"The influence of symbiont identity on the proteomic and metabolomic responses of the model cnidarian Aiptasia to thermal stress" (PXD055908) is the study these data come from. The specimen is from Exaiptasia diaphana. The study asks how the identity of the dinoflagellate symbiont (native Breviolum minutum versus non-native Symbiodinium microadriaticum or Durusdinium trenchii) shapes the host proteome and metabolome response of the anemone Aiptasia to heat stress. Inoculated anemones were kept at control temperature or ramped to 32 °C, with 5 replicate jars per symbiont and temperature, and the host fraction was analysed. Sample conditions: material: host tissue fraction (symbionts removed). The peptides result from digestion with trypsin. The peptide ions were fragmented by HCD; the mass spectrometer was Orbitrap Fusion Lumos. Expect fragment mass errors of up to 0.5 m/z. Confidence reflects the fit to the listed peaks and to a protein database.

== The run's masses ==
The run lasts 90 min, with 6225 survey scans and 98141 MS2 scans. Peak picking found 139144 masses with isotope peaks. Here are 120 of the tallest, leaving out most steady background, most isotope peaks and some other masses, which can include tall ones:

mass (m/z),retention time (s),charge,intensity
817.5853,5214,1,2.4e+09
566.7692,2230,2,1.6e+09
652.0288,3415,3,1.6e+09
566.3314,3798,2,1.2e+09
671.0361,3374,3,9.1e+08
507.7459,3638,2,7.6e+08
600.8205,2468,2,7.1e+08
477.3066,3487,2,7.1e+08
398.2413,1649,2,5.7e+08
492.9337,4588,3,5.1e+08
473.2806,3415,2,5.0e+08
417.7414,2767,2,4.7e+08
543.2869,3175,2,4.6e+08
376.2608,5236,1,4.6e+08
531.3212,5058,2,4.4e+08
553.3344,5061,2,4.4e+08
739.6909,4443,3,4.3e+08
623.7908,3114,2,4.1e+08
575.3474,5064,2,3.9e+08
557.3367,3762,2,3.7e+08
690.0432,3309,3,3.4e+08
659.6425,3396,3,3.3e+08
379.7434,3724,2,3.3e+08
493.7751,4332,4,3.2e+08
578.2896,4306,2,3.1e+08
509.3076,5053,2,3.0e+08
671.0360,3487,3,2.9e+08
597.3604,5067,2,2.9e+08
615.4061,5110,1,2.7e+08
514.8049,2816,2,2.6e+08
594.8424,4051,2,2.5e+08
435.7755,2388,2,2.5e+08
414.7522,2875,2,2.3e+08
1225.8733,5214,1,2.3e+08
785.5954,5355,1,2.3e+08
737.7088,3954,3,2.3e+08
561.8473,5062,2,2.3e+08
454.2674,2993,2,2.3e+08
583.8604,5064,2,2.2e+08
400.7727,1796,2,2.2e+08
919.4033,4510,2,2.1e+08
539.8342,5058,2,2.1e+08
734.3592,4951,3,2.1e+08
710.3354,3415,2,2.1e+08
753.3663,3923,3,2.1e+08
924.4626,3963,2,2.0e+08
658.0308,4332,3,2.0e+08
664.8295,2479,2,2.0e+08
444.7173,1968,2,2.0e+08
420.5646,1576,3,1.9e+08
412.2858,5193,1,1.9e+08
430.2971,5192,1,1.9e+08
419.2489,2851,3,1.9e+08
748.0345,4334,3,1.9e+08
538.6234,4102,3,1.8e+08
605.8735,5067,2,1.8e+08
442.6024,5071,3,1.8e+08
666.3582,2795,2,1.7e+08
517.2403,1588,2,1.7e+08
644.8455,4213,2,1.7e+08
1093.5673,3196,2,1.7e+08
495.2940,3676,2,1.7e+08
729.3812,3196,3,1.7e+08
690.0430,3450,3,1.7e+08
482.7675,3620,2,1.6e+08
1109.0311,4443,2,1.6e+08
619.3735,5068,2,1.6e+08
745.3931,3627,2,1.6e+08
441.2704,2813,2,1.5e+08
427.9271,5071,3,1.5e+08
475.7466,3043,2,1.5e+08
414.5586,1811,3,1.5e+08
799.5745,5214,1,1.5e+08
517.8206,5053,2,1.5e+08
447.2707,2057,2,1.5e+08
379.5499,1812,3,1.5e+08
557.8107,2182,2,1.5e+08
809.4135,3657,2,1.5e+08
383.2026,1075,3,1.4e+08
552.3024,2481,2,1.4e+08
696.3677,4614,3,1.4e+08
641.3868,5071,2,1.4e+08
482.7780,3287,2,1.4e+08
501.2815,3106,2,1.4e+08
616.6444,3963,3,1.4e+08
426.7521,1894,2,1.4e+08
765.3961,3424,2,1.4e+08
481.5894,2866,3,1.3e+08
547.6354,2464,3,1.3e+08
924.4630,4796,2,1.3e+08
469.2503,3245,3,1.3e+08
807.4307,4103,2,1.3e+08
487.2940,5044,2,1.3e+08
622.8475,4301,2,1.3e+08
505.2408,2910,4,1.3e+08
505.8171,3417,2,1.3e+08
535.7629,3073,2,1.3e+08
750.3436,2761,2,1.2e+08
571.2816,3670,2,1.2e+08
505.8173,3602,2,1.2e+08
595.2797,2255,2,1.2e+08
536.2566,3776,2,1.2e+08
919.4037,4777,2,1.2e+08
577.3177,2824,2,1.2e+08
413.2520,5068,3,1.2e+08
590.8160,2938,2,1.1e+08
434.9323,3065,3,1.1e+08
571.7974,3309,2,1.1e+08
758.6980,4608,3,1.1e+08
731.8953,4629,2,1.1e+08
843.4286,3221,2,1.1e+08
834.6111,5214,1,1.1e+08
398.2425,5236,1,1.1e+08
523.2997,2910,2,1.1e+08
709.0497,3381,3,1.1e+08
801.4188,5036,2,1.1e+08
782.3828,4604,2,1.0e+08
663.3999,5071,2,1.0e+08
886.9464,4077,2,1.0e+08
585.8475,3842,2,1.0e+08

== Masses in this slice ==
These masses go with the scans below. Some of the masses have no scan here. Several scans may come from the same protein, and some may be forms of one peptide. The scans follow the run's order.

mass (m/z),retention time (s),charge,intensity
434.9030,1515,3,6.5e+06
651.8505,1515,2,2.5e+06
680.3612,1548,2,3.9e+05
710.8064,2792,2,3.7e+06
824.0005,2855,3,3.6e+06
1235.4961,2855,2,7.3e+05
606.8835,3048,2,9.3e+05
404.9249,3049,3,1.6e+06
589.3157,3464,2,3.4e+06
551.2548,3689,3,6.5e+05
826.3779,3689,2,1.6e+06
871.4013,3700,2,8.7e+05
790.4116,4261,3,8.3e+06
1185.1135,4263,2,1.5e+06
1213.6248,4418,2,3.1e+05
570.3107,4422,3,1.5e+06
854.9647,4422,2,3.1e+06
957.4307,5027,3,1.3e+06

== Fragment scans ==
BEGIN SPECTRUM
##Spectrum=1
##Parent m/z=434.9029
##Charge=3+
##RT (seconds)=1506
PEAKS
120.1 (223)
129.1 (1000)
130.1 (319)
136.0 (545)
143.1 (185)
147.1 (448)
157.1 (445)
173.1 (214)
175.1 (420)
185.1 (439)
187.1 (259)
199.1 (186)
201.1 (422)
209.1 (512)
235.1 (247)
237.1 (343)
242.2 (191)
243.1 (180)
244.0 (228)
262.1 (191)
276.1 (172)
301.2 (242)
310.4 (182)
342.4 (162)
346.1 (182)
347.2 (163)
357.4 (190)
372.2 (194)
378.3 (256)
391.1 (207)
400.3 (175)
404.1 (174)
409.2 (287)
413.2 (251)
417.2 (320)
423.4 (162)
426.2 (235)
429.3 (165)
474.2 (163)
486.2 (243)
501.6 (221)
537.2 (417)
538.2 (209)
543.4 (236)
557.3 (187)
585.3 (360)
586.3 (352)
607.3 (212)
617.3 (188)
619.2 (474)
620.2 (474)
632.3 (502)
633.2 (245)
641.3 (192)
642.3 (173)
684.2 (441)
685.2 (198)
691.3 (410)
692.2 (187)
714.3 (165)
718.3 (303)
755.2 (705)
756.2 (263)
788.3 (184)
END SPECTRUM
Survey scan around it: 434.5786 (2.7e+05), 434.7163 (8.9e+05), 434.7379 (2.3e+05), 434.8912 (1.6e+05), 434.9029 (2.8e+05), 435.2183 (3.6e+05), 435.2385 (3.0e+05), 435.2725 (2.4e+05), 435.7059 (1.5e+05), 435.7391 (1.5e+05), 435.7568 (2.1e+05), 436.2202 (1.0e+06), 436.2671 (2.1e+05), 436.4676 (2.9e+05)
Annotation:
- 129.1: y1-H2O
- 147.1: y1
- 242.2: b2
- 310.4: y6 2+
- 409.2: y8 2+
- 474.2: y4-NH3 or y9 2+
- 486.2: b4
- 557.3: a5
- 585.3: b5
- 619.2: y6
- 718.3: y7
Likeliest peptide: KLDEVVGANETK
Estimated confidence: 95%
Source protein: Thioredoxin (A0A913WZC5)

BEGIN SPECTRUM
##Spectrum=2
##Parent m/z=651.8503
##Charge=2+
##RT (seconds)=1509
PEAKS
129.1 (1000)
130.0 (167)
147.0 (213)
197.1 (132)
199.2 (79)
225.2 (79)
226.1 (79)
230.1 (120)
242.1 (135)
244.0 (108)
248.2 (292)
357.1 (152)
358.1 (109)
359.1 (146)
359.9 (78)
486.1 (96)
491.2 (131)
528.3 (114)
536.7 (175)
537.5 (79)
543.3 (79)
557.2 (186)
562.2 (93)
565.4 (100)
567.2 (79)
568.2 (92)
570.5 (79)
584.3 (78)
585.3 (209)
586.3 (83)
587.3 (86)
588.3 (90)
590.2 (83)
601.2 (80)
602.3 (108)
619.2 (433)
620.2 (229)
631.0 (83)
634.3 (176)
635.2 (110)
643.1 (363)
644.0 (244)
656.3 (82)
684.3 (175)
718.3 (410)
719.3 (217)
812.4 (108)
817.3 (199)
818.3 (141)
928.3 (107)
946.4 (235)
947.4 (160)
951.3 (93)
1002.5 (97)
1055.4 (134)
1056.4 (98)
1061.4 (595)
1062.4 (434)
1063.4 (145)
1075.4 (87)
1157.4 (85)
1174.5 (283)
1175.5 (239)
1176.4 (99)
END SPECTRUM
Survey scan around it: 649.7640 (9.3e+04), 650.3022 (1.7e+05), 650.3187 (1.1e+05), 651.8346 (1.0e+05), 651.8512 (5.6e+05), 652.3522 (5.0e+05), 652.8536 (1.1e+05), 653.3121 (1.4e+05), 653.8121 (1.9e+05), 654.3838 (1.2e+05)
Same neutral mass as scan 1, in a different charge state and at about the same time. Recurring here: scan 1's b2, b4, b5, y1, y6 and y7.
Annotation:
- 129.1: y1-H2O
- 147.0: y1
- 225.2: b2-NH3
- 230.1: y2-H2O
- 242.1: b2
- 248.2: y2
- 357.1: b3
- 486.1: b4
- 491.2: y4
- 528.3: b10 2+
- 557.2: a5
- 562.2: y5
- 567.2: b5-H2O
- 568.2: b5-NH3
- 585.3: b5
- 586.3: b5 isotope
- 601.2: y6-H2O
- 619.2: y6
- 620.2: y6 isotope
- 643.1: precursor-H2O 2+
- 656.3: a6
- 684.3: b6
- 718.3: y7
- 719.3: y7 isotope
- 812.4: b8
- 817.3: y8
- 946.4: y9
- 947.4: y9 isotope
- 1055.4: b10
- 1056.4: b10 isotope
- 1061.4: y10
- 1062.4: y10 isotope
- 1174.5: y11
- 1175.5: y11 isotope
Likeliest peptide: KLDEVVGANETK
Estimated confidence: 99%
Source protein: Thioredoxin (A0A913WZC5)

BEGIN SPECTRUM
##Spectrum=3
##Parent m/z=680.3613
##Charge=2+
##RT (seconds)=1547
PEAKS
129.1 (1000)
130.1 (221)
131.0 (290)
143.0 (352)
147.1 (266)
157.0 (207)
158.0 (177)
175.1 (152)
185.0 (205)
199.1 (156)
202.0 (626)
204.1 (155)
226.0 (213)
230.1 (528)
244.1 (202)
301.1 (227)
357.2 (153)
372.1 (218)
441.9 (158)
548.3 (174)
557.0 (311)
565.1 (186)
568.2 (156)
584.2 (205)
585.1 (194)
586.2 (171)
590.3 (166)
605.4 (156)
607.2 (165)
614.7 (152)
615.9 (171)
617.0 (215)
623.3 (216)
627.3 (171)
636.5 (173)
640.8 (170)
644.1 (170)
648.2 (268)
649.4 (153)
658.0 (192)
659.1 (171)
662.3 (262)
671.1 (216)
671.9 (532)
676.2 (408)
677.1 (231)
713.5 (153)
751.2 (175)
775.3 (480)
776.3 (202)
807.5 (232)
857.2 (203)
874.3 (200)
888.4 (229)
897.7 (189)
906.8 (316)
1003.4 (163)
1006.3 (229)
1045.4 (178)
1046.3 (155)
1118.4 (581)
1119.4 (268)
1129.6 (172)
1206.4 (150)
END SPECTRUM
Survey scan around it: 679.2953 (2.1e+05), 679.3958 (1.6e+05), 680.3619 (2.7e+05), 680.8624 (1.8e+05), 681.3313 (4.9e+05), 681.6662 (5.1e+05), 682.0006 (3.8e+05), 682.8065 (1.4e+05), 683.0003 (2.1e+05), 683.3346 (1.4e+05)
Relative to scan 1, this peptide measures about 57.02 Da heavier. Shared peaks include that scan's y1. Shifted by that mass: that scan's y6 to 676.2, y7 to 775.3.
Annotation:
- 129.1: y1-H2O
- 147.1: y1
- 230.1: y2-H2O
- 357.2: b3
- 548.3: y4
- 557.0: b10 2+
- 568.2: b5-NH3
- 671.1: precursor-H2O 2+
- 676.2: y6
- 677.1: y6 isotope
- 775.3: y7
- 776.3: y7 isotope
- 874.3: y8
- 1003.4: y9
- 1118.4: y10
- 1119.4: y10 isotope
Likeliest peptide: KLDEVVGANE[+57.0215]TK
Estimated confidence: 70%
Source protein: Thioredoxin (A0A913WZC5), if the peptide is right

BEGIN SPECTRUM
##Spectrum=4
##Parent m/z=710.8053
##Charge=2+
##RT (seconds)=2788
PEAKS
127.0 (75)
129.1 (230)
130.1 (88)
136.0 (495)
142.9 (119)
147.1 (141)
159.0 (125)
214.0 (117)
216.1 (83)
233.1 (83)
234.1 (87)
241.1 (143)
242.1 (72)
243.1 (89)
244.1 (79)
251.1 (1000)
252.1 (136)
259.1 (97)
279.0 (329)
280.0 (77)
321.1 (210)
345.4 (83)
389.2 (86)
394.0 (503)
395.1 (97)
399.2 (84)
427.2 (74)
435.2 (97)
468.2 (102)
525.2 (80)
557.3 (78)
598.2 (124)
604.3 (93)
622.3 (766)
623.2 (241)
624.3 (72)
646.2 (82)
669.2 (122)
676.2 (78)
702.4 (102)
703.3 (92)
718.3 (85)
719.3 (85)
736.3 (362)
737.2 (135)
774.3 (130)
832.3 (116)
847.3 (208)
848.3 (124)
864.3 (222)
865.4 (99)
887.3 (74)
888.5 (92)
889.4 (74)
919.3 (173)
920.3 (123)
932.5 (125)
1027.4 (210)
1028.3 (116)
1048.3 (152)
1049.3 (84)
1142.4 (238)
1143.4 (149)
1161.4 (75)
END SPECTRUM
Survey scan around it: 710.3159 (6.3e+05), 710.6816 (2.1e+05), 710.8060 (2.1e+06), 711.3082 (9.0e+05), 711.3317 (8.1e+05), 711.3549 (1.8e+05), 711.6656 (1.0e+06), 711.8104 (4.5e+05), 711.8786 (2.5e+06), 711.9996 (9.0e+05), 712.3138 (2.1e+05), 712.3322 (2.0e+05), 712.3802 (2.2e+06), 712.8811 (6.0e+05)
Annotation:
- 136.0: imm. Y
- 147.1: y1
- 234.1: y2
- 251.1: a2
- 279.0: b2
- 321.1: y3
- 394.0: b3
- 395.1: b3 isotope
- 468.2: y4
- 525.2: y5
- 604.3: y6-H2O
- 622.3: y6
- 623.2: y6 isotope
- 718.3: y7-H2O
- 736.3: y7
- 737.2: y7 isotope
- 847.3: y8-NH3
- 848.3: y8-NH3 isotope
- 864.3: y8
- 865.4: y8 isotope
- 1027.4: y9
- 1028.3: y9 isotope
- 1142.4: y10
- 1143.4: y10 isotope
Likeliest peptide: DYDYQNPGFSSK
Estimated confidence: 99%
Source protein: ShKT domain-containing protein (A0A913Y9P9)

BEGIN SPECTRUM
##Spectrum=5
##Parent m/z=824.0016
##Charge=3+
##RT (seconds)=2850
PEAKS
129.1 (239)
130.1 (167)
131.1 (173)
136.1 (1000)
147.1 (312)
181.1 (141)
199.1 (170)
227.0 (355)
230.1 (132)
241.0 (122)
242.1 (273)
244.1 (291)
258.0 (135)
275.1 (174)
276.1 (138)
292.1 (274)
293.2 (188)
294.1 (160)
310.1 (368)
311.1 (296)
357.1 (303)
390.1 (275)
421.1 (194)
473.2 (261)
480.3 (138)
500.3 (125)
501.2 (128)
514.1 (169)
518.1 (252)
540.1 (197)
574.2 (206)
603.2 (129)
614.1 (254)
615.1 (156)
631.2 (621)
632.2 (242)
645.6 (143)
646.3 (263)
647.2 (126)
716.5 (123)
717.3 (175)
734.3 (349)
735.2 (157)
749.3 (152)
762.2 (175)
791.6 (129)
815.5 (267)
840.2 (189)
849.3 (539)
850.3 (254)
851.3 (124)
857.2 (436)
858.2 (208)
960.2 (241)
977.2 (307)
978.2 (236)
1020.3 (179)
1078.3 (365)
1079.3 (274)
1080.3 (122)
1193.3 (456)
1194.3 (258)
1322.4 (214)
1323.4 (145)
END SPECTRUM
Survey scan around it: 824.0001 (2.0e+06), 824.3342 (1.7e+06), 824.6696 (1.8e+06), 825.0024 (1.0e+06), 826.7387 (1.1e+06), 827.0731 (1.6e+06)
Annotation:
- 129.1: y1-H2O
- 136.1: imm. Y
- 147.1: y1
- 242.1: b2
- 310.1: y2
- 357.1: b3
- 473.2: y3
- 574.2: y4
- 603.2: a5
- 614.1: b5-NH3
- 631.2: b5
- 632.2: b5 isotope
- 734.3: y5
- 735.2: y5 isotope
- 849.3: y6
- 850.3: y6 isotope
- 857.2: b7
- 858.2: b7 isotope
- 977.2: y7 or y15 2+
- 1020.3: b8
- 1078.3: y8
- 1079.3: y8 isotope
- 1193.3: y9
- 1194.3: y9 isotope
- 1322.4: y10
- 1323.4: y10 isotope
Likeliest peptide: LQDC[+57.0215]NPEYQEDTQDC[+57.0215]TYYK
Estimated confidence: 99%
Source protein: ShKT domain-containing protein (A0A913Y9P9)

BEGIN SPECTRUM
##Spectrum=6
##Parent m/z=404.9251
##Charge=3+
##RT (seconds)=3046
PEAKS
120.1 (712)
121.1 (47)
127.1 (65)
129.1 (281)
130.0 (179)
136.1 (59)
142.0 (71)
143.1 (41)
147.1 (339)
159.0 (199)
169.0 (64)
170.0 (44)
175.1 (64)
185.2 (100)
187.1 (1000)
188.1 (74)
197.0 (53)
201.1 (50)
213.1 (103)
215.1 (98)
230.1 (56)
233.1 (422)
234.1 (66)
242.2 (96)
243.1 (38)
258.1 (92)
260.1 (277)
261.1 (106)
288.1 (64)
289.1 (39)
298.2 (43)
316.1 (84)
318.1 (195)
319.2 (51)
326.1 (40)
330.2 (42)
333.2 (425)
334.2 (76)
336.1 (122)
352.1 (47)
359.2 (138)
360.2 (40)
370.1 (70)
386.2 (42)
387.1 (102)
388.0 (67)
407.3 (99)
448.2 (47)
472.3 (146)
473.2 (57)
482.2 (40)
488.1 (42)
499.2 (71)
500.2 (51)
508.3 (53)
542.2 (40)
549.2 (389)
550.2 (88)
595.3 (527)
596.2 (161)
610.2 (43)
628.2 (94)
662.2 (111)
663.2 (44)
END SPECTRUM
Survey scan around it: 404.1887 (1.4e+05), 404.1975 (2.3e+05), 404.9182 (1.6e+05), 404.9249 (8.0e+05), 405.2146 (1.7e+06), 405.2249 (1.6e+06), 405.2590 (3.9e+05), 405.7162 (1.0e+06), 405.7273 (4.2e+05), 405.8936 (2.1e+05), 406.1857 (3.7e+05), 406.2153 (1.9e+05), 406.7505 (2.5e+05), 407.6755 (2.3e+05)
Annotation:
- 129.1: y1-H2O
- 147.1: y1
- 242.2: b2
- 260.1: y2
- 359.2: y3
- 360.2: y3 isotope
- 472.3: y4
- 473.2: y4 isotope
- 499.2: b4
- 628.2: b5
Likeliest peptide: KLQEEILVLK
Estimated confidence: 90%
Source protein: Leucine-rich repeat flightless-interacting protein 2 (A0A913YBF8)

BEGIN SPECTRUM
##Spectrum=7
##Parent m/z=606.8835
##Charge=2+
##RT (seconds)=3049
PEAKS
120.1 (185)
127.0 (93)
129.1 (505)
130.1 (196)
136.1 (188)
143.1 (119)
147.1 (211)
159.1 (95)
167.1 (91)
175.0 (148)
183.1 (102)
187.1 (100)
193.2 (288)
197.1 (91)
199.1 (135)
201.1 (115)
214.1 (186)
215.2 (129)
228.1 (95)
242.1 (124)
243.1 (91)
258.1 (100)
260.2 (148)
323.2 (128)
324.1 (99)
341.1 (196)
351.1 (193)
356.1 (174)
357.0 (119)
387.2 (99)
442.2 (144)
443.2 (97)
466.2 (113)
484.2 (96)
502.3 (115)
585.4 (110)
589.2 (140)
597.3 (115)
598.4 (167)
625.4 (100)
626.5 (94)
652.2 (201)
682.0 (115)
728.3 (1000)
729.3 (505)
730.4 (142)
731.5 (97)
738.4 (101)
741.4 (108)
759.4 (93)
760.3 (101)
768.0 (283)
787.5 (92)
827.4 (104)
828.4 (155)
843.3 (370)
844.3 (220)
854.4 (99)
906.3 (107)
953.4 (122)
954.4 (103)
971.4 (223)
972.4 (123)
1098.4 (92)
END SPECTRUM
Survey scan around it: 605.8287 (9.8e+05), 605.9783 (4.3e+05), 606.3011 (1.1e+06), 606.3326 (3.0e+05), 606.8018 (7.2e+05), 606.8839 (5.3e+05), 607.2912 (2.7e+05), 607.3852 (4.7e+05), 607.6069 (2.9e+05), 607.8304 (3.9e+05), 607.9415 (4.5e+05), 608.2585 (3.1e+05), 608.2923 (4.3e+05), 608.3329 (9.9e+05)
Same neutral mass as scan 6, at another charge and at about the same time. Shared peaks include scan 6's b2, y1 and y2.
Annotation:
- 129.1: y1-H2O
- 147.1: y1
- 214.1: a2
- 242.1: b2
- 260.2: y2
- 341.1: y3-H2O
- 585.4: y5
- 741.4: b6
- 843.3: y7
- 844.3: y7 isotope
- 854.4: b7
- 953.4: b8
- 971.4: y8
- 972.4: y8 isotope
Likeliest peptide: KLQEEILVLK
Estimated confidence: 99%
Source protein: Leucine-rich repeat flightless-interacting protein 2 (A0A913YBF8)

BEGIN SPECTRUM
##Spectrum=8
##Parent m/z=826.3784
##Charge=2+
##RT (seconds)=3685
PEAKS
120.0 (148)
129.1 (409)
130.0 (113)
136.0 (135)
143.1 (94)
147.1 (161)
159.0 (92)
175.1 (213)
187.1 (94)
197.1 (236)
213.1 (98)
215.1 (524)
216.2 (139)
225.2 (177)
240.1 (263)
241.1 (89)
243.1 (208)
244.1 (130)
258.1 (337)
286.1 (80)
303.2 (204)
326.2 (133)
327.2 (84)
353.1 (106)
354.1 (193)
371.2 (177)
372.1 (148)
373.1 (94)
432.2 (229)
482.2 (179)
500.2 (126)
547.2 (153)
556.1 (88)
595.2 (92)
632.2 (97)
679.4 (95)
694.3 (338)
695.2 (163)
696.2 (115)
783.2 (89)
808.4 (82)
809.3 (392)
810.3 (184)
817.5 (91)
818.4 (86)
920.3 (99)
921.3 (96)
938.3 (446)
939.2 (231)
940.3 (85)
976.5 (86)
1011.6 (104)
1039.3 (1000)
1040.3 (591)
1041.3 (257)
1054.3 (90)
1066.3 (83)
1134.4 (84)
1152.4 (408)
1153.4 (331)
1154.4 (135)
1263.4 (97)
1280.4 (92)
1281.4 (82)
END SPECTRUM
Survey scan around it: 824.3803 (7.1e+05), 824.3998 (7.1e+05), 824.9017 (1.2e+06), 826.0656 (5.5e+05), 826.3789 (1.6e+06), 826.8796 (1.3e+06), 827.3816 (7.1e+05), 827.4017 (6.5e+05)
Annotation:
- 120.0: imm. F
- 175.1: y1
- 215.1: a2
- 225.2: b2-H2O
- 243.1: b2
- 286.1: y2-NH3
- 303.2: y2
- 354.1: b3-H2O
- 372.1: b3
- 432.2: y3
- 482.2: b4-H2O
- 500.2: b4
- 547.2: y4
- 595.2: b5-H2O
- 694.3: y5
- 695.2: y5 isotope
- 809.3: y6
- 810.3: y6 isotope
- 817.5: precursor-H2O 2+
- 938.3: y7
- 939.2: y7 isotope
- 1039.3: y8
- 1040.3: y8 isotope
- 1134.4: y9-H2O
- 1152.4: y9
- 1153.4: y9 isotope
- 1280.4: y10
- 1281.4: y10 isotope
Likeliest peptide: EIEQLTEDFDEQR
Estimated confidence: 99%
Source protein: SH3 domain-containing protein (A0A913WQF3)

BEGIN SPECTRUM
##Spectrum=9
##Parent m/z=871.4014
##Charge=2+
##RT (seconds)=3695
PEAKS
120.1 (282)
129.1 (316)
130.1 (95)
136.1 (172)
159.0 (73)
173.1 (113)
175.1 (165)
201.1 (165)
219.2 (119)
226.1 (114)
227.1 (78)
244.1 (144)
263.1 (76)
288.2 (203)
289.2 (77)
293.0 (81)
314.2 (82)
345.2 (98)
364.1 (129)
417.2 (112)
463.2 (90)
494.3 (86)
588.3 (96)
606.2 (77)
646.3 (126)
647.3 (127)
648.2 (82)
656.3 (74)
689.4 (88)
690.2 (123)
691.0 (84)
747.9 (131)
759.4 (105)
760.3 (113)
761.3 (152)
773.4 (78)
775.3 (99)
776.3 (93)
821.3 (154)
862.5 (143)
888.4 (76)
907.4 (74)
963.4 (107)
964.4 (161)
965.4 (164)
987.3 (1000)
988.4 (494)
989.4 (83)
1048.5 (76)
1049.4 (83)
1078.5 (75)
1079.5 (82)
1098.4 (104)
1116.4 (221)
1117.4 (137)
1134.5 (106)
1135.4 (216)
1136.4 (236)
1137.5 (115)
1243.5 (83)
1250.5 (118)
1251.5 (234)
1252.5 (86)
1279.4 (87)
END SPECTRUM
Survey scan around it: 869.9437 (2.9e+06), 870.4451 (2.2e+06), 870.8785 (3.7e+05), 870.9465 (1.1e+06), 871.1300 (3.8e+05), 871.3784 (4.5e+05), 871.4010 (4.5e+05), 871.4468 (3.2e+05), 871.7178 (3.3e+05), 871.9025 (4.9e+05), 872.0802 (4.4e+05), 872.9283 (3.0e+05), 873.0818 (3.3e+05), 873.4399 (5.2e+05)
Annotation:
- 120.1: imm. F
- 136.1: imm. Y
- 173.1: a2
- 175.1: y1
- 201.1: b2
- 288.2: y2
- 417.2: y3
- 463.2: b4
- 494.3: y8 2+
- 761.3: y6
- 862.5: precursor-H2O 2+
- 963.4: b8-H2O
- 987.3: y8
- 988.4: y8 isotope
- 1116.4: y9
- 1117.4: y9 isotope
- 1279.4: y10
Likeliest peptide: VTFDYEPEQTDELR
Estimated confidence: 99%
Source protein: SH3 domain-containing protein (A0A913WQF3)

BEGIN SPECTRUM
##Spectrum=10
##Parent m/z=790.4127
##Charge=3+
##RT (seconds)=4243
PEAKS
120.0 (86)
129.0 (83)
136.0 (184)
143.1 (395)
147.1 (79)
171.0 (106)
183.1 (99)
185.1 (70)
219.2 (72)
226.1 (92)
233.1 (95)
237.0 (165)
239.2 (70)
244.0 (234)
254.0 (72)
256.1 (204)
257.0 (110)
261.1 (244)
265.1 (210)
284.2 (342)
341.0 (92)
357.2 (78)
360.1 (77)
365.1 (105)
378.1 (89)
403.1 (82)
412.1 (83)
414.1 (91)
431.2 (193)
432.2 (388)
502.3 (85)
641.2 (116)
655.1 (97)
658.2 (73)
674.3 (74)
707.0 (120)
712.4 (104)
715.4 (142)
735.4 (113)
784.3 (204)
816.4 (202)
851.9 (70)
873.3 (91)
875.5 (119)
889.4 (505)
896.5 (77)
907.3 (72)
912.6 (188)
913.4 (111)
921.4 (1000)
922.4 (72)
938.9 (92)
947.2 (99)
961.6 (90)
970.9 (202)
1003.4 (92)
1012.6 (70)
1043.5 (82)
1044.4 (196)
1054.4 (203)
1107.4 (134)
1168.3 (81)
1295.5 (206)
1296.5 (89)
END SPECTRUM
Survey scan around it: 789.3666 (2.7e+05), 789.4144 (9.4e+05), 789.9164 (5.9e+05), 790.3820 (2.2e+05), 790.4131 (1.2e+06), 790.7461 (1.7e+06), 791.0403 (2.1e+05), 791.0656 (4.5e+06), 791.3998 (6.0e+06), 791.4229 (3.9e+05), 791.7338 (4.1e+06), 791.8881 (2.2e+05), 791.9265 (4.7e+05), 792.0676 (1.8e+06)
Annotation:
- 129.0: y1-H2O
- 136.0: imm. Y
- 147.1: y1
- 226.1: y2-H2O
- 237.0: a2
- 239.2: b4 2+
- 244.0: y2
- 265.1: b2
- 357.2: y3
- 360.1: b3-H2O
- 378.1: b3
- 502.3: y10 2+
- 641.2: y6
- 712.4: y7 or b14 2+
- 715.4: y15 2+
- 875.5: y8
- 947.2: y19 2+
- 1003.4: y10
Likeliest peptide: TYIVAQYTPAGNSGAYAANVLPK
Estimated confidence: 99%
Source protein: ShKT domain-containing protein (A0A913Y9P9)

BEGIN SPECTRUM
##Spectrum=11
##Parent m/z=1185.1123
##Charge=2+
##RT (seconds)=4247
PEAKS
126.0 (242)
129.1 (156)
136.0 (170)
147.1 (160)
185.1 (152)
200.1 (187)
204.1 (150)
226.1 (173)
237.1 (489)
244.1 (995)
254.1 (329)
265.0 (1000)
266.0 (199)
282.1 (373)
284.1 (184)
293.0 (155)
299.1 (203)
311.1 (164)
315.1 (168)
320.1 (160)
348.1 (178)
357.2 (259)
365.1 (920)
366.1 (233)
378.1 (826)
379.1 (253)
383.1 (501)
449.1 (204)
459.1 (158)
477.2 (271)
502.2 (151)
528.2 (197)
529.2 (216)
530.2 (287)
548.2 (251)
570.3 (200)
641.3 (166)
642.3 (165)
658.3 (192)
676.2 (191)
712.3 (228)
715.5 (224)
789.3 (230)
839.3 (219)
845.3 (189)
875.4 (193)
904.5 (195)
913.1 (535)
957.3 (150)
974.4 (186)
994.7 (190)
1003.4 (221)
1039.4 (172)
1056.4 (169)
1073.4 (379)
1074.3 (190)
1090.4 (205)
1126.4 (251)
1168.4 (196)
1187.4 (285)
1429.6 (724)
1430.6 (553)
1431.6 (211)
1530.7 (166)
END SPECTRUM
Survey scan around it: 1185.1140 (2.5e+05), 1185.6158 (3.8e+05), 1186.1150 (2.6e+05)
Same neutral mass as scan 10, in a different charge state and at about the same time. Recurring here: scan 10's b3, y1, y2, y3, y6, y8, y10 and y15 2+.
Annotation:
- 129.1: y1-H2O
- 136.0: imm. Y
- 147.1: y1
- 226.1: y2-H2O
- 237.1: a2
- 244.1: y2
- 265.0: b2
- 357.2: y3
- 378.1: b3
- 379.1: b3 isotope
- 449.1: a4
- 459.1: b4-H2O
- 477.2: b4
- 530.2: b5-H2O
- 548.2: b5
- 570.3: y5
- 641.3: y6
- 658.3: b6-H2O
- 676.2: b6
- 712.3: y7
- 715.5: y15 2+
- 839.3: b7
- 875.4: y8
- 1003.4: y10
- 1090.4: y11 or b10-H2O
- 1429.6: y15
- 1430.6: y15 isotope
- 1530.7: y16
Likeliest peptide: TYIVAQYTPAGNSGAYAANVLPK
Estimated confidence: 99%
Source protein: ShKT domain-containing protein (A0A913Y9P9)

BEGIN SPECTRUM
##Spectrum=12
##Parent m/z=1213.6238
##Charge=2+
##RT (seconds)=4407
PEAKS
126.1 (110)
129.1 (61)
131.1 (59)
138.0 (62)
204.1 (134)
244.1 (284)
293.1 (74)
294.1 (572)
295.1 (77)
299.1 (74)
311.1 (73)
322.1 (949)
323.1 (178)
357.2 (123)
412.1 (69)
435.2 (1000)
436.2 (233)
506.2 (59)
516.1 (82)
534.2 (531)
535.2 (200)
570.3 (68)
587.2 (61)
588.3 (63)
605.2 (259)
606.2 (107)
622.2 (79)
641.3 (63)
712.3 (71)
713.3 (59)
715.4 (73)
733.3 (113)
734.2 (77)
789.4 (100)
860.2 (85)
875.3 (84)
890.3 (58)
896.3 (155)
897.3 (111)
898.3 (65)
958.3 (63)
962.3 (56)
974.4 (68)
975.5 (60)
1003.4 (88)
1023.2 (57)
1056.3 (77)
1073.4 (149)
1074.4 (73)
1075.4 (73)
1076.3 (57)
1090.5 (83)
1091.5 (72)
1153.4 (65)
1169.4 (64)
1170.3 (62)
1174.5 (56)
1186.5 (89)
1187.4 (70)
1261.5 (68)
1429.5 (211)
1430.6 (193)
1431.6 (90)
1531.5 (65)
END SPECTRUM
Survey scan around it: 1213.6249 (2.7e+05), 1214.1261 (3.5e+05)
Relative to scan 10, the neutral mass is about 57.02 Da heavier. Recurring here: scan 10's y2, y3, y6, y8 and y10. Shifted by that mass: scan 10's b2 to 322.1, b3 to 435.2.
Annotation:
- 129.1: y1-H2O
- 131.1: a1
- 244.1: y2
- 294.1: a2
- 322.1: b2
- 357.2: y3
- 435.2: b3
- 436.2: b3 isotope
- 506.2: a4
- 516.1: b4-H2O
- 534.2: b4
- 535.2: b4 isotope
- 570.3: y5
- 587.2: b5-H2O
- 605.2: b5
- 606.2: b5 isotope
- 622.2: y13-H2O 2+
- 641.3: y6
- 712.3: y7
- 733.3: b6
- 875.3: y8
- 896.3: b7
- 897.3: b7 isotope
- 1003.4: y10
- 1073.4: y11-NH3
- 1074.4: y11-NH3 isotope
- 1090.5: y11
- 1091.5: y11 isotope
- 1186.5: y12-H2O
- 1261.5: y13
- 1429.5: y15
- 1430.6: y15 isotope
Likeliest peptide: [+57.0215]-TYIVAQYTPAGNSGAYAANVLPK
Estimated confidence: 75%
Source protein: ShKT domain-containing protein (A0A913Y9P9), if the peptide is right

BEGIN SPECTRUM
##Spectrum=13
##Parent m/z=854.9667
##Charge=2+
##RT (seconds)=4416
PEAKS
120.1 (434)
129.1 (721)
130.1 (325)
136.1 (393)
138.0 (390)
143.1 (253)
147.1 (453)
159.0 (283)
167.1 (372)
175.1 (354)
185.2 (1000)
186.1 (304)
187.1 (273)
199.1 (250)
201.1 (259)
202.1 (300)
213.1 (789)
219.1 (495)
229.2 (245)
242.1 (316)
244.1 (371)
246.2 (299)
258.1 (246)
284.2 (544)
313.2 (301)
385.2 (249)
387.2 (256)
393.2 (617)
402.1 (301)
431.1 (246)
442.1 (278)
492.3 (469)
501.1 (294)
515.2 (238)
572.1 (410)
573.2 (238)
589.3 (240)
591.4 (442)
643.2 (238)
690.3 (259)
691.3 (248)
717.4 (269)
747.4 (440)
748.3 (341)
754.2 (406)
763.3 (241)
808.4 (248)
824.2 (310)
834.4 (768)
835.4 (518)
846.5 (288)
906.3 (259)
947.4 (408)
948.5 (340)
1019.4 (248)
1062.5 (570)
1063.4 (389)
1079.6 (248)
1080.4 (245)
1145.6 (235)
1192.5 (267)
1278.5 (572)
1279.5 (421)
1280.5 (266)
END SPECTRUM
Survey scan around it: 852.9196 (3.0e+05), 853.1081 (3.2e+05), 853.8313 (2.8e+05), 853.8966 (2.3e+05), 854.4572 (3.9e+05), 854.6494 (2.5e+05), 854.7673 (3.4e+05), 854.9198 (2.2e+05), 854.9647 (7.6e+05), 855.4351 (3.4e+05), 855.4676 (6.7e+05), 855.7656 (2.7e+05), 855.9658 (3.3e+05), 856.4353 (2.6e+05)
Annotation:
- 120.1: imm. F
- 129.1: y1-H2O
- 147.1: y1
- 185.2: a2
- 213.1: b2
- 229.2: y2-NH3
- 246.2: y2
- 284.2: b3
- 393.2: y3
- 431.1: b4
- 492.3: y4
- 591.4: y5
- 747.4: y7
- 834.4: y8
- 835.4: y8 isotope
- 947.4: y9
- 1019.4: b10
- 1062.5: y10
- 1063.4: y10 isotope
- 1278.5: y12
- 1279.5: y12 isotope
Likeliest peptide: IVAM[+15.9949]SEDLSGVVVFVK
Estimated confidence: 99%
Source protein: Thioredoxin (A0A913WZC5)

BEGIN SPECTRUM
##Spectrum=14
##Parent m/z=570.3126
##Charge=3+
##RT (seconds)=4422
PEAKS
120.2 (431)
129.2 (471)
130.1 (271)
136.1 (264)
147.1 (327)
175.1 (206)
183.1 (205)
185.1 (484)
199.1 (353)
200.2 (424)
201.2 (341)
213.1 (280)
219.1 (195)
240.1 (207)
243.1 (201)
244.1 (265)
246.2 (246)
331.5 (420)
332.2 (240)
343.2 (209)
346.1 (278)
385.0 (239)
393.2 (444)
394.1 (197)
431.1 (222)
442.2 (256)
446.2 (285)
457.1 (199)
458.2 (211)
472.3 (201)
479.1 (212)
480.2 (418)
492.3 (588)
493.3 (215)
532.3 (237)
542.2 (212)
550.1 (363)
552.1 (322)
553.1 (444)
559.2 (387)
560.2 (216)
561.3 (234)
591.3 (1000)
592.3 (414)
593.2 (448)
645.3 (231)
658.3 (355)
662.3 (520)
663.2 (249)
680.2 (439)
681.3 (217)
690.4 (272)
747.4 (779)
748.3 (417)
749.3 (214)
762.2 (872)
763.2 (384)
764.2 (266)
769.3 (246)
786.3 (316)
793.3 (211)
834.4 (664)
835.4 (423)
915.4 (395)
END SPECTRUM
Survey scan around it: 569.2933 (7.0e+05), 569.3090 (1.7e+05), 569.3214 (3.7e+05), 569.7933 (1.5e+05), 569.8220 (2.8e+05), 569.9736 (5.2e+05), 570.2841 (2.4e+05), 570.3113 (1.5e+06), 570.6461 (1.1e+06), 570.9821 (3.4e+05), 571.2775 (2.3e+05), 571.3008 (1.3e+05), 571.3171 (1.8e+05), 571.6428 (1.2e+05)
The same neutral mass as scan 13, at another charge and at about the same time. The peaks in common include scan 13's b4, y1, y2, y3, y4, y5, y7 and y8.
Annotation:
- 120.2: imm. F
- 147.1: y1
- 185.1: a2
- 213.1: b2
- 246.2: y2
- 393.2: y3
- 431.1: b4
- 492.3: y4
- 493.3: y4 isotope
- 532.3: y10 2+
- 591.3: y5
- 592.3: y5 isotope
- 690.4: y6
- 747.4: y7
- 748.3: y7 isotope
- 762.2: b7
- 763.2: b7 isotope
- 834.4: y8
- 835.4: y8 isotope
Likeliest peptide: IVAM[+15.9949]SEDLSGVVVFVK
Estimated confidence: 99%
Source protein: Thioredoxin (A0A913WZC5)

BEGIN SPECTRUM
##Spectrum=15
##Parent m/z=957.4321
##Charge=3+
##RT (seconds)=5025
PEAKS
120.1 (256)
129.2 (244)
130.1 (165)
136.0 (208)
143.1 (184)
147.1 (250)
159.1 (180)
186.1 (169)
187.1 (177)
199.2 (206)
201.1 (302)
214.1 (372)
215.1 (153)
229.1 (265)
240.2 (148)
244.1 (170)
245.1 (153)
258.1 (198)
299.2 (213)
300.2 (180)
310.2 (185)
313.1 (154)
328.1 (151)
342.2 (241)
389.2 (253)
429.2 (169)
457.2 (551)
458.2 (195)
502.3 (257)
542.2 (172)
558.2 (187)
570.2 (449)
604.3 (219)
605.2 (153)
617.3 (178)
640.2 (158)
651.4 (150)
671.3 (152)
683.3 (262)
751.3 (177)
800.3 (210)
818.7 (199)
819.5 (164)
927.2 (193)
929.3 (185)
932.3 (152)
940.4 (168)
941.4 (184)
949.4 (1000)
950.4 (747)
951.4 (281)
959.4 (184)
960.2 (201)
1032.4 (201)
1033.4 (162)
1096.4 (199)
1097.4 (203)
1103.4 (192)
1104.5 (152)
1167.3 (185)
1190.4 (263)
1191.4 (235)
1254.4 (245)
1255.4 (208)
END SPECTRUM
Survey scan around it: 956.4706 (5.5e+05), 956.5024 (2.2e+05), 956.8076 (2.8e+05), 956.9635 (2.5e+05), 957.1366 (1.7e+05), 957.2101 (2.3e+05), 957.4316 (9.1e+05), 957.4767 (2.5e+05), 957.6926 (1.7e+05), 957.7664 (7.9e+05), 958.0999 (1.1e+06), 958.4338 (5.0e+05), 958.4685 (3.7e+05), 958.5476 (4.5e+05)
Annotation:
- 120.1: imm. F
- 136.0: imm. Y
- 147.1: y1
- 186.1: a2
- 214.1: b2
- 229.1: y3 2+
- 310.2: y2
- 313.1: b3
- 457.2: y3
- 458.2: y3 isotope
- 604.3: y4
- 671.3: b6
- 751.3: y5
- 800.3: b7
- 929.3: b8
- 949.4: y7
- 950.4: y7 isotope
- 1096.4: y8
- 1167.3: y9
- 1254.4: y10
- 1255.4: y10 isotope
Likeliest peptide: VNVDENEETSEAEGISAM[+15.9949]PTFFFYK
Estimated confidence: 99%
Source protein: Thioredoxin (A0A913WZC5)

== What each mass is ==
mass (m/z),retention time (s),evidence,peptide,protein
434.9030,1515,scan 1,KLDEVVGANETK,Thioredoxin (A0A913WZC5)
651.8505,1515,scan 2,KLDEVVGANETK,Thioredoxin (A0A913WZC5)
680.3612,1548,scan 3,KLDEVVGANE[+57.0215]TK (uncertain),"Thioredoxin (A0A913WZC5), if the peptide is right"
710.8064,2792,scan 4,DYDYQNPGFSSK,ShKT domain-containing protein (A0A913Y9P9)
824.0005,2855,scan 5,LQDC[+57.0215]NPEYQEDTQDC[+57.0215]TYYK,ShKT domain-containing protein (A0A913Y9P9)
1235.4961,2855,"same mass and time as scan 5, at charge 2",LQDC[+57.0215]NPEYQEDTQDC[+57.0215]TYYK,ShKT domain-containing protein (A0A913Y9P9)
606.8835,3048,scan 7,KLQEEILVLK,Leucine-rich repeat flightless-interacting protein 2 (A0A913YBF8)
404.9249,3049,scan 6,KLQEEILVLK,Leucine-rich repeat flightless-interacting protein 2 (A0A913YBF8)
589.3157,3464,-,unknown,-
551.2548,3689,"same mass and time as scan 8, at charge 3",EIEQLTEDFDEQR,SH3 domain-containing protein (A0A913WQF3)
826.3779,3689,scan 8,EIEQLTEDFDEQR,SH3 domain-containing protein (A0A913WQF3)
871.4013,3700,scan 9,VTFDYEPEQTDELR,SH3 domain-containing protein (A0A913WQF3)
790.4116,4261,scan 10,TYIVAQYTPAGNSGAYAANVLPK,ShKT domain-containing protein (A0A913Y9P9)
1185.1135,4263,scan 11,TYIVAQYTPAGNSGAYAANVLPK,ShKT domain-containing protein (A0A913Y9P9)
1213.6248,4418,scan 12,[+57.0215]-TYIVAQYTPAGNSGAYAANVLPK (uncertain),"ShKT domain-containing protein (A0A913Y9P9), if the peptide is right"
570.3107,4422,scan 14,IVAM[+15.9949]SEDLSGVVVFVK,Thioredoxin (A0A913WZC5)
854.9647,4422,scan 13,IVAM[+15.9949]SEDLSGVVVFVK,Thioredoxin (A0A913WZC5)
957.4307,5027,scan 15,VNVDENEETSEAEGISAM[+15.9949]PTFFFYK,Thioredoxin (A0A913WZC5)

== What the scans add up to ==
- Scans 1, 2, 13, 14 and 15: 3 peptides of Thioredoxin (A0A913WZC5). These scans cover residues 44-84 and 88-99 of its 108 residues. Scan 3 may belong here too.
- Scans 4, 5, 10 and 11: 3 peptides of ShKT domain-containing protein (A0A913Y9P9). These scans cover residues 16-34, 167-178 and 209-231 of its 233 residues. Scan 12 may belong here too.
- Scans 8 and 9: 2 peptides of SH3 domain-containing protein (A0A913WQF3). These scans cover residues 7-20 and 632-644 of its 670 residues.